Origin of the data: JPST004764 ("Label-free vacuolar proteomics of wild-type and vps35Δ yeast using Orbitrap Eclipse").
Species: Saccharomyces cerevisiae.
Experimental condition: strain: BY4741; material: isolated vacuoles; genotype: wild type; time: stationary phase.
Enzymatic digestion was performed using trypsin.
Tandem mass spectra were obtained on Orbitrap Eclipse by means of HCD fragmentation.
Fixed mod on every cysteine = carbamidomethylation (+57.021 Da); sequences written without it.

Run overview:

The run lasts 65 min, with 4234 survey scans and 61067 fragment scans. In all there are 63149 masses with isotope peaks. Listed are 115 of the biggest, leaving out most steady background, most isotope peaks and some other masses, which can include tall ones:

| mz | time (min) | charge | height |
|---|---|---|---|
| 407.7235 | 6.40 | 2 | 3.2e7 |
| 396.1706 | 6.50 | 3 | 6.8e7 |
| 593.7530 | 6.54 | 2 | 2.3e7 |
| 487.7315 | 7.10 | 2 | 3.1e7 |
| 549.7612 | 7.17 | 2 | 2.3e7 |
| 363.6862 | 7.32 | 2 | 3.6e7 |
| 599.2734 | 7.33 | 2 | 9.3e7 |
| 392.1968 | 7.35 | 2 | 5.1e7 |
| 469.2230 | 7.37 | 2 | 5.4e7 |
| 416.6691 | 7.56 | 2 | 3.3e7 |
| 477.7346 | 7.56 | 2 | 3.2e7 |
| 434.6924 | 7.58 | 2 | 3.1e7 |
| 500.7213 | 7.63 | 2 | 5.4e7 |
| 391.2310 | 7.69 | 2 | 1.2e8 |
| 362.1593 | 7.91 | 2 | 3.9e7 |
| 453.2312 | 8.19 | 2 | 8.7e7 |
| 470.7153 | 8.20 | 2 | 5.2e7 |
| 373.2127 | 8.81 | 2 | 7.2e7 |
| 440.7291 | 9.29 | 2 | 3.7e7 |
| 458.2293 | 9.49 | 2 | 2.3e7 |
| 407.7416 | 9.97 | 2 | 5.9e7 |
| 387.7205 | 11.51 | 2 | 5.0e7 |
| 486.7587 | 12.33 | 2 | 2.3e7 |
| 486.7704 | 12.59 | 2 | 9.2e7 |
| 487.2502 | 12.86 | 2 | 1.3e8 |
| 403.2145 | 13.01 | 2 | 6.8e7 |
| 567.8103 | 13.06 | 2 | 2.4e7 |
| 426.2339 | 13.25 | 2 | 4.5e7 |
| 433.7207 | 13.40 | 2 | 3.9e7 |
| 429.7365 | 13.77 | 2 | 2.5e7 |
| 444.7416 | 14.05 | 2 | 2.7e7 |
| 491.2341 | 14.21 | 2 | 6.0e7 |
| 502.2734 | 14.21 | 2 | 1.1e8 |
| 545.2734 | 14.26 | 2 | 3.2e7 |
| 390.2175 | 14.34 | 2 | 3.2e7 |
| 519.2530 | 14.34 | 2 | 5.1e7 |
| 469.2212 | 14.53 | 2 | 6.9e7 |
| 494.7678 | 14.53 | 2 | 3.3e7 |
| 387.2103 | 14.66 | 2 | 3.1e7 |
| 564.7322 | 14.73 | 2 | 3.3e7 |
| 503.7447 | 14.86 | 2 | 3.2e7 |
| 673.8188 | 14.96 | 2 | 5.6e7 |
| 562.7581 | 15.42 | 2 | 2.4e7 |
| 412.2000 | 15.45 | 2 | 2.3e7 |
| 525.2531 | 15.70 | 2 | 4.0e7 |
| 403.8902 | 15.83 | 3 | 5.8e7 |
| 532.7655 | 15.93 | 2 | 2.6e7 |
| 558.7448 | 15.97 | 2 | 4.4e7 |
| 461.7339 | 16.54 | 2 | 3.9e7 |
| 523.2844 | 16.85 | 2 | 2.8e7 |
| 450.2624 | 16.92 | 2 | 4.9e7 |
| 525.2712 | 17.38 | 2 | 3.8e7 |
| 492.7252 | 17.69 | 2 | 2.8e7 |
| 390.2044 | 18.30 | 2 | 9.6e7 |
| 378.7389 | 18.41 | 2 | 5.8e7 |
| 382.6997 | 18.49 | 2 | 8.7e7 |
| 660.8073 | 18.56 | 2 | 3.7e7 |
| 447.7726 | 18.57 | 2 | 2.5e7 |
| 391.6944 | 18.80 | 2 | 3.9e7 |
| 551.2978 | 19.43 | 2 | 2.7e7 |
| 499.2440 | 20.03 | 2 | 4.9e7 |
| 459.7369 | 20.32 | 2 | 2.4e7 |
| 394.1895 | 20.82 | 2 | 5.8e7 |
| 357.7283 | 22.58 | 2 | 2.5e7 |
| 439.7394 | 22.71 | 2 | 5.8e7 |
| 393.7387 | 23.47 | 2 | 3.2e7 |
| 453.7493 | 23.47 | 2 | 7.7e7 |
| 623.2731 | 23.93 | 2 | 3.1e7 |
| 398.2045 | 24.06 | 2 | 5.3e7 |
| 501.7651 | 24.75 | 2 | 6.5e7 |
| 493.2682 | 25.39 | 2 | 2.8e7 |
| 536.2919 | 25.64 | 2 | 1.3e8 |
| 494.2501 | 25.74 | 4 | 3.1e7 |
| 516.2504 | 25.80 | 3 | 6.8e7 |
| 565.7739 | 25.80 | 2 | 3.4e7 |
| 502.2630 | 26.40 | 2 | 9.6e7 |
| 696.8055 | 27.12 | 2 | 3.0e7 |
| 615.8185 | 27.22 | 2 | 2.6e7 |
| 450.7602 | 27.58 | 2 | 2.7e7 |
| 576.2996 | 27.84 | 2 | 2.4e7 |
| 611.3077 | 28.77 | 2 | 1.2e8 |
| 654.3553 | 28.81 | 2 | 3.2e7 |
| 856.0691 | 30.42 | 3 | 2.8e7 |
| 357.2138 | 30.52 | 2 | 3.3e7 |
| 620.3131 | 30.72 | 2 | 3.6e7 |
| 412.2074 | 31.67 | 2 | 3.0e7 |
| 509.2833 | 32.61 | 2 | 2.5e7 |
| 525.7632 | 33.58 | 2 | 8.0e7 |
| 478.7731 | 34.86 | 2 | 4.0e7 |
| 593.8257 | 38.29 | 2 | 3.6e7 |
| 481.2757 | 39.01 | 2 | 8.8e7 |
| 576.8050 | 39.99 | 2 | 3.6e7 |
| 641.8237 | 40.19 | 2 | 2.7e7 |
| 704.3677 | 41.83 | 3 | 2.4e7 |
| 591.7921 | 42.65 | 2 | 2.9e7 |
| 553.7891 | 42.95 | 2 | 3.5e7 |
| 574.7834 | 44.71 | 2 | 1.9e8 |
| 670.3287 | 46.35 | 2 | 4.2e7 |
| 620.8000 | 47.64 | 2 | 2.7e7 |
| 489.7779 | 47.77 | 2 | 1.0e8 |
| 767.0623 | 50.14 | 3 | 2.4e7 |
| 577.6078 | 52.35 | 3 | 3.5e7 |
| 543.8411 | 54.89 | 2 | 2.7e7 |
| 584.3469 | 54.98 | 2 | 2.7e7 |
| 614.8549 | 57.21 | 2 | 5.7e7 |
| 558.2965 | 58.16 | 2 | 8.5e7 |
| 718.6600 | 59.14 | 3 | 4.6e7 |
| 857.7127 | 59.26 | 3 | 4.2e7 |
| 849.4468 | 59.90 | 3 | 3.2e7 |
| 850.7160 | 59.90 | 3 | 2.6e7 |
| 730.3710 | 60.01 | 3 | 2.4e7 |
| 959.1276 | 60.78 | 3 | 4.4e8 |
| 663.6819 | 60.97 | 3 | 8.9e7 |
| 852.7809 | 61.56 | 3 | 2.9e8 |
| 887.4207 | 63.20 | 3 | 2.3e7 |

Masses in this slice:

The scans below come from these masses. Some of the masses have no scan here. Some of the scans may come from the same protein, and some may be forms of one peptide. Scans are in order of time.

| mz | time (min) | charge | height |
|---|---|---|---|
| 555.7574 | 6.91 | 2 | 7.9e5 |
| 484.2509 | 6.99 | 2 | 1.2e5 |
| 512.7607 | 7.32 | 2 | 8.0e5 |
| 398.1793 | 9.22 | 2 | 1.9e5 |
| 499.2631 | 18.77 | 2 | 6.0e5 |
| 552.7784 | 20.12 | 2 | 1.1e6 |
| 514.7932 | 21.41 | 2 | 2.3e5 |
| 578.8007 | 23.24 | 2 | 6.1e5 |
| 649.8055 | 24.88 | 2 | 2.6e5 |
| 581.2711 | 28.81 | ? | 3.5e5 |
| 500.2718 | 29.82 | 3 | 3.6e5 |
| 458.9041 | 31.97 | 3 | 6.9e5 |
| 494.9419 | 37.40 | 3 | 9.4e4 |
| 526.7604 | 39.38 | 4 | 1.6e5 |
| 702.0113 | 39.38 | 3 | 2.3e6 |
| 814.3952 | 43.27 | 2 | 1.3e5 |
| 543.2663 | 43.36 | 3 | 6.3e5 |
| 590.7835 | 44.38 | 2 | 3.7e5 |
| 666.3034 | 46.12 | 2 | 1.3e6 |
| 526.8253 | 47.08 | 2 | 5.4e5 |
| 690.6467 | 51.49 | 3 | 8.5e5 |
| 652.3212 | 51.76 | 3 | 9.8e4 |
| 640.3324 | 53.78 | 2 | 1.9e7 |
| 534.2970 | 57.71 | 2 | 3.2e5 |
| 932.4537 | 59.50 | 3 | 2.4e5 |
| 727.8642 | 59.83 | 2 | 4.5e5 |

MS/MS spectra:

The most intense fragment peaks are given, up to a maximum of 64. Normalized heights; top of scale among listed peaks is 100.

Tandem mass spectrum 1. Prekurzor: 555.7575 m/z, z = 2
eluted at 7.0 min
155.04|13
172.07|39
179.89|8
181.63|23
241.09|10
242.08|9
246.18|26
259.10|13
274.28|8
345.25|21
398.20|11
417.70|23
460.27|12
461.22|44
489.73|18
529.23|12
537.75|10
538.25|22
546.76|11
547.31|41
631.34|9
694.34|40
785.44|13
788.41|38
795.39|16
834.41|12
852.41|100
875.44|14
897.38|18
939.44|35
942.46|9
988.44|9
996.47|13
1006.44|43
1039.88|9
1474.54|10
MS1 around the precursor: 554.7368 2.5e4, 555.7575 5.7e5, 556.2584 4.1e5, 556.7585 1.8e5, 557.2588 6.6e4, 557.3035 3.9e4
Possible identities: none found

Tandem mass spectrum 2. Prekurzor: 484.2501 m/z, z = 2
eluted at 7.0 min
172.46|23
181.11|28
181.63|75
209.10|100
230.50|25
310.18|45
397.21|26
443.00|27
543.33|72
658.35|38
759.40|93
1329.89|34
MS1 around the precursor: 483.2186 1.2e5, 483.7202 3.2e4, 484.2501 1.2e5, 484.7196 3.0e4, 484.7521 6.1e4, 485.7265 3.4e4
Possible identities:
- AHTDSPALR [0.90]
Assigned peaks: [(181.11, "a2"), (209.10, "b2"), (543.33, "y5"), (658.35, "y6"), (759.40, "y7")]

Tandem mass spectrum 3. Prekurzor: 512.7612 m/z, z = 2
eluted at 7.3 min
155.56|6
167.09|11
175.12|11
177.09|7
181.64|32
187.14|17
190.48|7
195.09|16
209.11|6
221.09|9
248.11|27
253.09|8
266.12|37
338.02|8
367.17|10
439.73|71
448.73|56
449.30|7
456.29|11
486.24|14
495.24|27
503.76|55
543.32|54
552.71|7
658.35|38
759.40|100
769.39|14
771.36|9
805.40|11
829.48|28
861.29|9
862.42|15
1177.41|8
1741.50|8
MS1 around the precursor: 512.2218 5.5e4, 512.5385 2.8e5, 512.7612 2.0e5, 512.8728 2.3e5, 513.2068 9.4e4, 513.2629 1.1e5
Against scan 2, this peptide measures about 57.02 Da heavier. Recurring here: that scan's y5, y6 and y7. Moved by the same mass: that scan's b2 to 266.12 (b3 here).
Possible identities:
- GAHTDSPALR [0.99]
Assigned peaks: [(175.12, "y1"), (248.11, "b3-H2O"), (266.12, "b3"), (367.17, "b4"), (439.73, "y8-H2O 2+"), (448.73, "y8 2+"), (456.29, "y4"), (503.76, "precursor-H2O 2+"), (543.32, "y5"), (658.35, "y6"), (759.40, "y7")]

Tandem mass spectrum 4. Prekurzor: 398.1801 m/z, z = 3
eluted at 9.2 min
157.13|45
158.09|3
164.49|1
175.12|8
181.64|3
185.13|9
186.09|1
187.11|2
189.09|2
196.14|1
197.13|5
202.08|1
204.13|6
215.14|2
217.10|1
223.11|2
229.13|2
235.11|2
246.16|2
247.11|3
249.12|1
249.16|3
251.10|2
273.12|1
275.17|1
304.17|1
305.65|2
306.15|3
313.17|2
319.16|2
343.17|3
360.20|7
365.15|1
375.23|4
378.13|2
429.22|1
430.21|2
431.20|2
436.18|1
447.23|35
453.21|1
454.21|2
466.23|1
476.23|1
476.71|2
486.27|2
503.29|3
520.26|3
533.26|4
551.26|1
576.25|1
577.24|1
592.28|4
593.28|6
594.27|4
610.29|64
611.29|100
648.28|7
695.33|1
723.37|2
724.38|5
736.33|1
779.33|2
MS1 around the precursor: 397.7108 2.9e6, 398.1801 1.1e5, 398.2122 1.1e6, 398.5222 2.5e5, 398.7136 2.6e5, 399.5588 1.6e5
Possible identities: unidentified

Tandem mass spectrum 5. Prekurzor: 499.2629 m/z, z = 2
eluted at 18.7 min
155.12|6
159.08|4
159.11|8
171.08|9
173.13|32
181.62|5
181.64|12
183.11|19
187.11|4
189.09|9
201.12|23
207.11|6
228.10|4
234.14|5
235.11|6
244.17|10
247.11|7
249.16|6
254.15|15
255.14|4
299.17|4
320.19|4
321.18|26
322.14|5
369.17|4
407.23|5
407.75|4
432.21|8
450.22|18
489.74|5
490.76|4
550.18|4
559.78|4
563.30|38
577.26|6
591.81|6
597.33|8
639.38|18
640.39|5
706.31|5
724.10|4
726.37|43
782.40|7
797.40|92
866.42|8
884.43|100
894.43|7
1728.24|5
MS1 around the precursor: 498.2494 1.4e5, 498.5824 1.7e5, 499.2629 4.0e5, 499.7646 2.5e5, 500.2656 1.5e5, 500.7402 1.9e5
Possible identities:
- LSAYLESSK [0.99]
Assigned peaks: [(159.08, "SA internal"), (173.13, "a2"), (183.11, "b2-H2O"), (201.12, "b2"), (207.11, "AY-CO internal"), (234.14, "y2"), (235.11, "AY internal"), (244.17, "a3"), (254.15, "b3-H2O"), (321.18, "y3"), (322.14, "SAY internal"), (432.21, "y4-H2O"), (450.22, "y4"), (563.30, "y5"), (726.37, "y6"), (797.40, "y7"), (866.42, "y8-H2O"), (884.43, "y8")]

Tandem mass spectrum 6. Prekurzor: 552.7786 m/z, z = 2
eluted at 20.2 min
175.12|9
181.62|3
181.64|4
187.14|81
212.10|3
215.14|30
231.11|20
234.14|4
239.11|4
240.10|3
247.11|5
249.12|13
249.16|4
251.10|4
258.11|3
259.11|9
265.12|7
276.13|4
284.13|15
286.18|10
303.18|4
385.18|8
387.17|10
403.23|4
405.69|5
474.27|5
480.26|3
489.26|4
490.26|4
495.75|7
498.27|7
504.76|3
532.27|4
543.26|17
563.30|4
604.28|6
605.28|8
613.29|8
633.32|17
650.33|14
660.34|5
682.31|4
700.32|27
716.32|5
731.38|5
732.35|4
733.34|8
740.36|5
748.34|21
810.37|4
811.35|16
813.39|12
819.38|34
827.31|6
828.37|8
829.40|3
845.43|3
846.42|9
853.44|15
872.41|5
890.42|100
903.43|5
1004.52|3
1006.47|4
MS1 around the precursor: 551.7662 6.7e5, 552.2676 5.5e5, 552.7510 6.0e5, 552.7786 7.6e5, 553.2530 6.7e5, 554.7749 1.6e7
Possible identities:
- TLAADTEIDR [0.99]
Assigned peaks: [(175.12, "y1"), (187.14, "a2"), (215.14, "b2"), (258.11, "AAD internal"), (286.18, "b3"), (403.23, "y3"), (532.27, "y4"), (633.32, "y5"), (748.34, "y6"), (819.38, "y7"), (872.41, "y8-H2O"), (890.42, "y8")]

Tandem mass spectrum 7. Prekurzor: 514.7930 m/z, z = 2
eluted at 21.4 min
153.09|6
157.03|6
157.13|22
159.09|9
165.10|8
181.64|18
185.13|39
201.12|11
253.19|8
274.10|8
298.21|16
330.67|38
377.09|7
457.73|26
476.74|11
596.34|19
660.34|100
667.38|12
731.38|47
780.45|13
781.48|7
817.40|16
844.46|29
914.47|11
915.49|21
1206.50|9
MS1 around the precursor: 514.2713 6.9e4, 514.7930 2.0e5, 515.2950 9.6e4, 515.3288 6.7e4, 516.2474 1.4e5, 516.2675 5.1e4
Possible identities:
- IAIAPAM(+15.99)TPK [0.85]
Assigned peaks: [(157.13, "a2"), (185.13, "b2"), (298.21, "b3"), (330.67, "y6 2+"), (596.34, "y6-CH4SO"), (660.34, "y6"), (667.38, "y7-CH4SO"), (731.38, "y7"), (844.46, "y8"), (915.49, "y9")]

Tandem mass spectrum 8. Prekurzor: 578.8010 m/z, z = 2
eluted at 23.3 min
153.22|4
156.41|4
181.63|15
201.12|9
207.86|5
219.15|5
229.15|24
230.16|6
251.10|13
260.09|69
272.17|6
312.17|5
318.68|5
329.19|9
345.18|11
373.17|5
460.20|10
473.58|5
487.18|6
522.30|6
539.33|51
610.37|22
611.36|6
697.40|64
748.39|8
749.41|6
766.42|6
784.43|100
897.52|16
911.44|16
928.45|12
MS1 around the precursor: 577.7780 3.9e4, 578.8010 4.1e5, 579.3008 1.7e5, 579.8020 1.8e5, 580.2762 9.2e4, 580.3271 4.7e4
Possible identities:
- SGDLSSAPIGPR [0.99]
Assigned peaks: [(201.12, "LS internal"), (260.09, "b3"), (272.17, "y2"), (312.17, "y3-NH3"), (329.19, "y3"), (345.18, "a4"), (373.17, "b4"), (460.20, "b5"), (522.30, "y5-NH3"), (539.33, "y5"), (610.37, "y6"), (697.40, "y7"), (766.42, "y8-H2O"), (784.43, "y8"), (897.52, "y9")]

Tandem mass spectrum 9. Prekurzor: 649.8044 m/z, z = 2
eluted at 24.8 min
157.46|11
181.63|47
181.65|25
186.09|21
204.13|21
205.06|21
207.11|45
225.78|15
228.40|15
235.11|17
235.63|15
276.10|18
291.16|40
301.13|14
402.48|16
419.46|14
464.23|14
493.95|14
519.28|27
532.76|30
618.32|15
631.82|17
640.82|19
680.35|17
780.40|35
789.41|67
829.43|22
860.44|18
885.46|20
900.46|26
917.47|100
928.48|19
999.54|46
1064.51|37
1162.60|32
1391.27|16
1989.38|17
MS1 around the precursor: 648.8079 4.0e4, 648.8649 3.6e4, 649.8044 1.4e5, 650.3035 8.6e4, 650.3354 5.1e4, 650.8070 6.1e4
Possible identities:
- SFM(+15.99)GAGNVDISGK [0.99]
Assigned peaks: [(186.09, "GAG internal"), (204.13, "y2"), (205.06, "M(+15.99)G internal"), (207.11, "a2"), (235.11, "b2"), (276.10, "M(+15.99)GA internal"), (291.16, "y3"), (519.28, "y5"), (532.76, "y11 2+"), (789.41, "y8"), (860.44, "y9"), (917.47, "y10"), (1064.51, "y11")]

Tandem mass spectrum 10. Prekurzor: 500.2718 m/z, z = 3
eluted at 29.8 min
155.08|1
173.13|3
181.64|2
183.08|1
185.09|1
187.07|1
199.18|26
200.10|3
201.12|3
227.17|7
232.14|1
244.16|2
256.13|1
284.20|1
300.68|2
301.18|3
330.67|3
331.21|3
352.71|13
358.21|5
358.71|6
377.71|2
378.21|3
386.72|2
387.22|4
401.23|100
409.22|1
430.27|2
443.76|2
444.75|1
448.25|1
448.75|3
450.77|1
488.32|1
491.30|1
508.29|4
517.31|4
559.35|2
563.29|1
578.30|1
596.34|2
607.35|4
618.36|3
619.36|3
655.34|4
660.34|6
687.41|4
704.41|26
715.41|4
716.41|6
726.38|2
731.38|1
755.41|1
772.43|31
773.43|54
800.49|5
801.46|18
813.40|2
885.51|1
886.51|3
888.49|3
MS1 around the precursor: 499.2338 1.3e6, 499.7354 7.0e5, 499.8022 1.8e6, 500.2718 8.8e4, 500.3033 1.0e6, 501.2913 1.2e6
Compared with scan 7, this peptide measures about 470.22 Da heavier. Shared peaks include scan 7's y6, y6 2+ and y7.
Possible identities:
- VSHFIAIAPAM(+15.99)TPK [0.90]
Assigned peaks: [(244.16, "y2"), (330.67, "y6 2+"), (563.29, "y5"), (596.34, "y6-CH4SO"), (660.34, "y6"), (731.38, "y7")]

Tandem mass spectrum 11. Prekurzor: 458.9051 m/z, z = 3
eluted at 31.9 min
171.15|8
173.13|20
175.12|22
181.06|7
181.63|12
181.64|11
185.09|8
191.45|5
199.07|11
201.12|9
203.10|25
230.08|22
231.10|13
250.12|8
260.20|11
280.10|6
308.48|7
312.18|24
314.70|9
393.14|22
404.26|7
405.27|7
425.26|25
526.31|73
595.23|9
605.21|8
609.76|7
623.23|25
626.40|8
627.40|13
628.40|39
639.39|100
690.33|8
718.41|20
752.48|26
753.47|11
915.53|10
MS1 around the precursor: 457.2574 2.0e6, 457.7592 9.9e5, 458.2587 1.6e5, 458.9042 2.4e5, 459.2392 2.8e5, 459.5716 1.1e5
Possible identities:
- TEDNYILTLHR [0.99]
Assigned peaks: [(175.12, "y1"), (203.10, "a2"), (230.08, "DN internal"), (231.10, "b2"), (312.18, "y2"), (393.14, "DNY internal"), (425.26, "y3"), (526.31, "y4"), (595.23, "a5"), (623.23, "b5"), (639.39, "y5"), (752.48, "y6"), (915.53, "y7")]

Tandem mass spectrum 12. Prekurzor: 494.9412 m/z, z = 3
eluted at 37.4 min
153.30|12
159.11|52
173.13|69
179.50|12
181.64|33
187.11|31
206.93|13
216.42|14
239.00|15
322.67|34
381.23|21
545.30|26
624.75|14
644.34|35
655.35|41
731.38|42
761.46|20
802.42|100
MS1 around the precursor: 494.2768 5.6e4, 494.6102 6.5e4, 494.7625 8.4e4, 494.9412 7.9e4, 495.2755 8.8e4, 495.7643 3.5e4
Possible identities:
- VSHFIAIAPAMTPK [0.60]
Assigned peaks: [(159.11, "a2"), (187.11, "b2"), (322.67, "y6 2+"), (644.34, "y6"), (655.35, "b6")]

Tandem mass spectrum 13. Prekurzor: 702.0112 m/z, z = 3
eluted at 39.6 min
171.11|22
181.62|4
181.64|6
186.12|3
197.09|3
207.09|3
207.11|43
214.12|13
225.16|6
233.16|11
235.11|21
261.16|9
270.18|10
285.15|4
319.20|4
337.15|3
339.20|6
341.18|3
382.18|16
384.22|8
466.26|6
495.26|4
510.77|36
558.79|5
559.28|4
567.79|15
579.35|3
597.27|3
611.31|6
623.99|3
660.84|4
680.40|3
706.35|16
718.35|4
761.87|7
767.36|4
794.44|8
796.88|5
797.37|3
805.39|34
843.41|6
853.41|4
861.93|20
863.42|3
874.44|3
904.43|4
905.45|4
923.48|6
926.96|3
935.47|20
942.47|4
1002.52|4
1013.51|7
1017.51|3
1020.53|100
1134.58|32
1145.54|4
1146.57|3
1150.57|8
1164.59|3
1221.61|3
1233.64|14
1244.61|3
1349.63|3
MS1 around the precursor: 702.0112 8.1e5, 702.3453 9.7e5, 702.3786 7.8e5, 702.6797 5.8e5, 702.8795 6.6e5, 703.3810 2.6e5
Possible identities:
- SFFLSSDVAHAVHPNYANK [0.99]
Assigned peaks: [(207.11, "a2"), (235.11, "b2"), (261.16, "y2"), (382.18, "b3"), (495.26, "b4"), (611.31, "y11 2+"), (660.84, "y12 2+"), (706.35, "y6"), (718.35, "y13 2+"), (761.87, "y14 2+"), (796.88, "b15-NH3 2+"), (805.39, "b15 2+"), (843.41, "y7"), (853.41, "y16-NH3 2+"), (861.93, "y16 2+"), (926.96, "y17-NH3 2+"), (935.47, "y17 2+"), (942.47, "y8"), (1013.51, "y9"), (1150.57, "y10"), (1221.61, "y11")]

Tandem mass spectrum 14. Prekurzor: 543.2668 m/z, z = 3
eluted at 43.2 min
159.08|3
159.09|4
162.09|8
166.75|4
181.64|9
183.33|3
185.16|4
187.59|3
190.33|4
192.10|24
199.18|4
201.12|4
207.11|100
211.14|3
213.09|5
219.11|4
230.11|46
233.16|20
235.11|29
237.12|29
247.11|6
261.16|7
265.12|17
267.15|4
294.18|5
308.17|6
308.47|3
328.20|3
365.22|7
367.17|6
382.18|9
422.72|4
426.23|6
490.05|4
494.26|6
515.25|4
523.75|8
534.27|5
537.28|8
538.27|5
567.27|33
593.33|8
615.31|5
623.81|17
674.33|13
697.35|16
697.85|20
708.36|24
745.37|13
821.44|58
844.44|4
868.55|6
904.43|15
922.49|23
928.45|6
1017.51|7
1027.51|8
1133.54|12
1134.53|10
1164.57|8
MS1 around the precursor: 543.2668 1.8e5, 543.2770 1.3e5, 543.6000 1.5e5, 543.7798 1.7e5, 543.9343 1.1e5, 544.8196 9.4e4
Against scan 13, the neutral mass is about 476.23 Da lighter. The peaks in common include that scan's b2 and b3. Shifted by that mass: that scan's y6 to 230.11 (y2 here), y7 to 367.17 (y3 here), y9 to 537.28 (y5 here), y10 to 674.33 (y6 here), y11 to 745.37 (y7 here).
Possible identities:
- SFFLSSDVAHAVHPN [0.99]
Assigned peaks: [(201.12, "LS internal"), (207.11, "a2"), (213.09, "y2-NH3"), (230.11, "y2"), (233.16, "FL-CO internal"), (235.11, "b2"), (261.16, "FL internal"), (308.17, "VAH internal"), (367.17, "y3"), (382.18, "b3"), (422.72, "y8 2+"), (523.75, "y10 2+"), (537.28, "y5"), (567.27, "y11 2+"), (623.81, "y12 2+"), (674.33, "y6"), (697.35, "y13 2+"), (697.85, "y13 2+ isotope"), (745.37, "y7"), (844.44, "y8"), (1133.54, "y11")]

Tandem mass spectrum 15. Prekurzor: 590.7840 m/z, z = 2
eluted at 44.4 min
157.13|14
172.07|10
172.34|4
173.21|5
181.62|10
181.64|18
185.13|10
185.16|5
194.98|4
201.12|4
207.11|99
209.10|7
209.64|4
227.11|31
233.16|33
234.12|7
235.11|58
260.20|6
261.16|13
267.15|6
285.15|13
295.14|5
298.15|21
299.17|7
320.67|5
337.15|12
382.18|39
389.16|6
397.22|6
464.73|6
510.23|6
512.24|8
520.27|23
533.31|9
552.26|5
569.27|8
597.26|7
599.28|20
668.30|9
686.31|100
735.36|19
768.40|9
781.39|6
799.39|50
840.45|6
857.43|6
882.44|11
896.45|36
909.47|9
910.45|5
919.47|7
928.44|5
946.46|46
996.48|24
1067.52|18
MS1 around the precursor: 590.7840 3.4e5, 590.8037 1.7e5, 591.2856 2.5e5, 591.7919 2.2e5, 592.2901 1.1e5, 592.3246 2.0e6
Compared with scan 14, this peptide measures about 447.23 Da lighter. Shared peaks include scan 14's b2 and b3. Shifted by that mass: scan 14's y6 to 227.11 (y2 here), y7 to 298.15 (y3 here), y8 to 397.22 (y4 here), y11 to 686.31 (y7 here).
Possible identities:
- SFFLSSDVAHA [0.99]
Assigned peaks: [(201.12, "LS internal"), (207.11, "a2"), (209.10, "y2-H2O"), (227.11, "y2"), (233.16, "FL-CO internal"), (235.11, "b2"), (261.16, "FL internal"), (267.15, "FF-CO internal"), (295.14, "FF internal"), (298.15, "y3"), (382.18, "b3"), (389.16, "SSDV internal"), (397.22, "y4"), (464.73, "y9-H2O 2+"), (512.24, "y5"), (599.28, "y6"), (668.30, "y7-H2O"), (686.31, "y7"), (799.39, "y8"), (928.44, "y9-H2O"), (946.46, "y9")]

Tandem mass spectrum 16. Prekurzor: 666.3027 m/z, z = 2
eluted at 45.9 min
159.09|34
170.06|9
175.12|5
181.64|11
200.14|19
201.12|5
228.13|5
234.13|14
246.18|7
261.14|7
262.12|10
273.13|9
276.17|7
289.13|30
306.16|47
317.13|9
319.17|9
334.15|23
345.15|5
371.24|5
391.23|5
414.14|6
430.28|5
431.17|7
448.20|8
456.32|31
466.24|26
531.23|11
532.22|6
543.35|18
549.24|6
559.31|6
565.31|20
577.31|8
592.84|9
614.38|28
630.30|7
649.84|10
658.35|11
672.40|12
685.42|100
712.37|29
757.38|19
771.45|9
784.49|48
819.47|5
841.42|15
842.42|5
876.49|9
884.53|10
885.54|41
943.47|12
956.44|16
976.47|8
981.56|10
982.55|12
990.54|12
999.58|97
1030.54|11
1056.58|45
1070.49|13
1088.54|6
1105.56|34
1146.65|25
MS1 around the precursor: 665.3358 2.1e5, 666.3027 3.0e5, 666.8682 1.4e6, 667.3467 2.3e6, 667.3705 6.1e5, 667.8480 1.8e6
Possible identities:
- GGFNDEFVFSGR [0.90]
Assigned peaks: [(175.12, "y1"), (234.13, "a3"), (262.12, "b3"), (319.17, "y3"), (466.24, "y4"), (565.31, "y5"), (712.37, "y6"), (841.42, "y7"), (956.44, "y8"), (1070.49, "y9")]

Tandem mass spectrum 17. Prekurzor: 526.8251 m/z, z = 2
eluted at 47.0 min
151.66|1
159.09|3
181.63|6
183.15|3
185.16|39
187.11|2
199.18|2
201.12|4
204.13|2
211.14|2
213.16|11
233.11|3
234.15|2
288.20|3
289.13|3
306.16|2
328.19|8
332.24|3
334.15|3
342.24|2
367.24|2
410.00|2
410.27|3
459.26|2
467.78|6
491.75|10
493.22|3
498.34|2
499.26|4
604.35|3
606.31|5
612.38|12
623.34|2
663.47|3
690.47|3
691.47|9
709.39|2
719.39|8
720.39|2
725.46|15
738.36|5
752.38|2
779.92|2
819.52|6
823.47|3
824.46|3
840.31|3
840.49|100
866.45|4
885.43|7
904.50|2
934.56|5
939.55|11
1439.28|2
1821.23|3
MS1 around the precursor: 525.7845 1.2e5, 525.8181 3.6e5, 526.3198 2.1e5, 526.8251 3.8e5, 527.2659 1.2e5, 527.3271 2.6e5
Possible identities:
- LVDLNRPLL [0.99]
Assigned peaks: [(183.15, "PL-CO internal"), (185.16, "a2"), (211.14, "PL internal"), (213.16, "b2"), (328.19, "b3"), (342.24, "y3"), (367.24, "RPL internal"), (498.34, "y4"), (612.38, "y5"), (725.46, "y6"), (823.47, "y7-NH3"), (840.49, "y7")]

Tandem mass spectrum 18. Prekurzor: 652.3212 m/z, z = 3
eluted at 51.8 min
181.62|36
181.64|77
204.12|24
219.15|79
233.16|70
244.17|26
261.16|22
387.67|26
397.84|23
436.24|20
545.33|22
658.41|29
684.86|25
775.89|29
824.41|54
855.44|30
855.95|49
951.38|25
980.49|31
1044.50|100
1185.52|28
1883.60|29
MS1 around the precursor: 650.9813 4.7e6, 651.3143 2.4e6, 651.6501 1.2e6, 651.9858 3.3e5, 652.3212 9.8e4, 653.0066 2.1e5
Possible identities: unassigned

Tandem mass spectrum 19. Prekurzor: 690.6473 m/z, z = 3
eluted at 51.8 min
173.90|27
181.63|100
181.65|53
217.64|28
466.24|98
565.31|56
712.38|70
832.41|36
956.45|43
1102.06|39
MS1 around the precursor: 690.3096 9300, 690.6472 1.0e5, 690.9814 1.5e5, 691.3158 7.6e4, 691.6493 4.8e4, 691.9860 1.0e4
Against scan 16, the neutral mass is about 738.33 Da heavier. Shared peaks include that scan's y4, y5, y6 and y8.
Possible identities:
- DHNASTLGGFNDEFVFSGR [0.60]
Assigned peaks: [(466.24, "y4"), (565.31, "y5"), (712.38, "y6"), (956.45, "y8")]

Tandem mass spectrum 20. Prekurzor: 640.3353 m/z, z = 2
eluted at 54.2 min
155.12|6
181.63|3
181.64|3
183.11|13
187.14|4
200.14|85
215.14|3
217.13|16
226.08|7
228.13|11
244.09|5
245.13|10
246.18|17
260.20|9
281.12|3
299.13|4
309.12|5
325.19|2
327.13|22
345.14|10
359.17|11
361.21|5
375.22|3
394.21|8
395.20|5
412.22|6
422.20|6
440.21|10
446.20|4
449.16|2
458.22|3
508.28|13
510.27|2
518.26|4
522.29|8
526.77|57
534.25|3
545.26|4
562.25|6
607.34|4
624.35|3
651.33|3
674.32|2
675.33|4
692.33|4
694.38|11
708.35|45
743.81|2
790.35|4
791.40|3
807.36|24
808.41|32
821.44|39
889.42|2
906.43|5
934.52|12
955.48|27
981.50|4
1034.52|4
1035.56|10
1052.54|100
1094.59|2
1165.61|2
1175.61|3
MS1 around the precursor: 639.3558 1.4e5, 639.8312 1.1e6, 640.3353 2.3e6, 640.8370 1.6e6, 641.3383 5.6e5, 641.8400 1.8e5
Possible identities:
- NLPFNSVFDVK [0.99]
Assigned peaks: [(200.14, "a2"), (217.13, "PF-CO internal"), (228.13, "b2"), (245.13, "PF internal"), (246.18, "y2"), (325.19, "b3"), (359.17, "PFN internal"), (361.21, "y3"), (446.20, "PFNS internal"), (508.28, "y4"), (518.26, "y9-NH3 2+"), (526.77, "y9 2+"), (607.34, "y5"), (692.33, "PFNSVF internal"), (694.38, "y6"), (791.40, "y7-NH3"), (808.41, "y7"), (955.48, "y8"), (1034.52, "y9-H2O"), (1052.54, "y9")]

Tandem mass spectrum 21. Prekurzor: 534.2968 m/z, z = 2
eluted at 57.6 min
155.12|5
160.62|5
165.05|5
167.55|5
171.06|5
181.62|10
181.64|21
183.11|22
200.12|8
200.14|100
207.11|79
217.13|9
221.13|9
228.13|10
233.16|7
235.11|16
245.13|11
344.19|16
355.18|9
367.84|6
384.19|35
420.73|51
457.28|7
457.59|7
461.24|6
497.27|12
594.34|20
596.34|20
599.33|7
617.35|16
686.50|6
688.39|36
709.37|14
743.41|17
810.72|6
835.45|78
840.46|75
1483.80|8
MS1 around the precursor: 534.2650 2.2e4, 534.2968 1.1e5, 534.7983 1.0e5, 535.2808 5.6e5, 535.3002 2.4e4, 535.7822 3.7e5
Possible identities:
- NLPFVLHDL [0.99]
Assigned peaks: [(200.14, "a2"), (217.13, "PF-CO internal"), (228.13, "b2"), (245.13, "PF internal"), (344.19, "PFV internal"), (384.19, "y3"), (420.73, "y7 2+"), (457.28, "LPFV internal"), (497.27, "y4"), (594.34, "PFVLH internal"), (596.34, "y5"), (743.41, "y6"), (840.46, "y7")]

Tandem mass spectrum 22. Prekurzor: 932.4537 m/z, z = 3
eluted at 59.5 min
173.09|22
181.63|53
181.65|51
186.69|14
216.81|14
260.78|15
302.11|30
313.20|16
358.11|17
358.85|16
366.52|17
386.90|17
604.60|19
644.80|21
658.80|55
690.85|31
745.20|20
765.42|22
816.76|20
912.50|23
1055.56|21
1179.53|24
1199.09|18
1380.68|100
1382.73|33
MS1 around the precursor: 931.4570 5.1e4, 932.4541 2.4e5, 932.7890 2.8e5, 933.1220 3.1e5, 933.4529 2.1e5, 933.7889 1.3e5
Possible identities:
- DWVDGHLIQDHVPNDAAFGYLSGIR [0.90]
Assigned peaks: [(302.11, "b2"), (658.80, "b11 2+"), (690.85, "y13 2+"), (765.42, "y7"), (912.50, "y8"), (1380.68, "y13")]

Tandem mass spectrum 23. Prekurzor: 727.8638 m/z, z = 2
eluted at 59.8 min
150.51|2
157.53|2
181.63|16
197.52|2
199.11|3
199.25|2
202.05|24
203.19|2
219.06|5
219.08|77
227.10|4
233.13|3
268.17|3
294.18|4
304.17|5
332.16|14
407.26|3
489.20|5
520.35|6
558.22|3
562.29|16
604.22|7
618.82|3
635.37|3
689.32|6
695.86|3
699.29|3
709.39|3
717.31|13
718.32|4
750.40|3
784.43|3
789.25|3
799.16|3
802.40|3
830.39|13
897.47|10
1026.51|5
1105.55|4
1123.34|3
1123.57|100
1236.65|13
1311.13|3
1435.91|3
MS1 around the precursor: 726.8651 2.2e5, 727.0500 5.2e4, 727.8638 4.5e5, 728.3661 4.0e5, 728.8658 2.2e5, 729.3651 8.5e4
Possible identities:
- AM(+15.99)IPEFDDIIFK [0.99]
Assigned peaks: [(199.11, "PE-CO internal"), (219.08, "b2"), (227.10, "PE internal"), (268.17, "b3-CH4SO"), (294.18, "y2"), (304.17, "a3"), (332.16, "b3"), (407.26, "y3"), (489.20, "PEFD internal"), (520.35, "y4"), (562.29, "y9 2+"), (604.22, "PEFDD internal"), (618.82, "y10 2+"), (635.37, "y5"), (695.86, "precursor-CH4SO 2+"), (717.31, "PEFDDI internal"), (750.40, "y6"), (897.47, "y7"), (1026.51, "y8"), (1105.55, "y9-H2O"), (1123.57, "y9"), (1236.65, "y10")]

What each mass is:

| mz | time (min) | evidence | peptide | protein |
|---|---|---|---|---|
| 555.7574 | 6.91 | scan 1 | not assigned | - |
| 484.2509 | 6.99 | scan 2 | AHTDSPALR | APE4 |
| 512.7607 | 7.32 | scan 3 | GAHTDSPALR | APE4 |
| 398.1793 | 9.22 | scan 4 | not assigned | - |
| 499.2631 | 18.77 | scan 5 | LSAYLESSK | TGL1 |
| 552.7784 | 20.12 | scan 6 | TLAADTEIDR | APE4 |
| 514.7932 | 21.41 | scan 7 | IAIAPAM(+15.99)TPK | TGL1 |
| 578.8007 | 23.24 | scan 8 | SGDLSSAPIGPR | LAP2 |
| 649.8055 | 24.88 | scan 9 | SFM(+15.99)GAGNVDISGK | GET3 |
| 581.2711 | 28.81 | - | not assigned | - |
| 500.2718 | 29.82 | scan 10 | VSHFIAIAPAM(+15.99)TPK | TGL1 |
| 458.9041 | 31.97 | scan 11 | TEDNYILTLHR | TGL1 |
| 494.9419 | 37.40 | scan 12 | VSHFIAIAPAMTPK (uncertain) | TGL1, if the peptide is right |
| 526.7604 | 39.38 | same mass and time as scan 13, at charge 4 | SFFLSSDVAHAVHPNYANK | APE4 |
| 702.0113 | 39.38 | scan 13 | SFFLSSDVAHAVHPNYANK | APE4 |
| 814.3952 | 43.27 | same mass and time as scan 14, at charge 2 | SFFLSSDVAHAVHPN | APE4 |
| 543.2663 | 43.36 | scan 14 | SFFLSSDVAHAVHPN | APE4 |
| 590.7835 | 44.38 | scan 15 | SFFLSSDVAHA | APE4 |
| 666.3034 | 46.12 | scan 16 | GGFNDEFVFSGR | APE4 |
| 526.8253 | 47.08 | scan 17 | LVDLNRPLL | APE4 |
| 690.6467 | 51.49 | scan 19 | DHNASTLGGFNDEFVFSGR (uncertain) | APE4, if the peptide is right |
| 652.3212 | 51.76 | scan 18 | not assigned | - |
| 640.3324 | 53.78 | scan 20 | NLPFNSVFDVK | TGL1 |
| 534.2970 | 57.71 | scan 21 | NLPFVLHDL | TGL1 |
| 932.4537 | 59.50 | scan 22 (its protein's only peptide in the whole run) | DWVDGHLIQDHVPNDAAFGYLSGIR | SFH1 (rests on one peptide) |
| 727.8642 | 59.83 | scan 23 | AM(+15.99)IPEFDDIIFK | HOS3 |

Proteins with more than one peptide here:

- Scans 2, 3, 6, 13, 14, 15, 16 and 17: 8 peptides of Aspartyl aminopeptidase 4 (APE4, P38821). These scans cover residues 95-104, 157-165, 260-271, 286-295 and 356-374 of its 490 residues. Scan 19 may belong here too.
- Scans 5, 7, 10, 11, 20 and 21: 6 peptides of Sterol esterase TGL1 (TGL1, P34163). These scans cover residues 84-94, 130-138, 221-234, 380-390 and 520-528 of its 548 residues. Scan 12 may belong here too.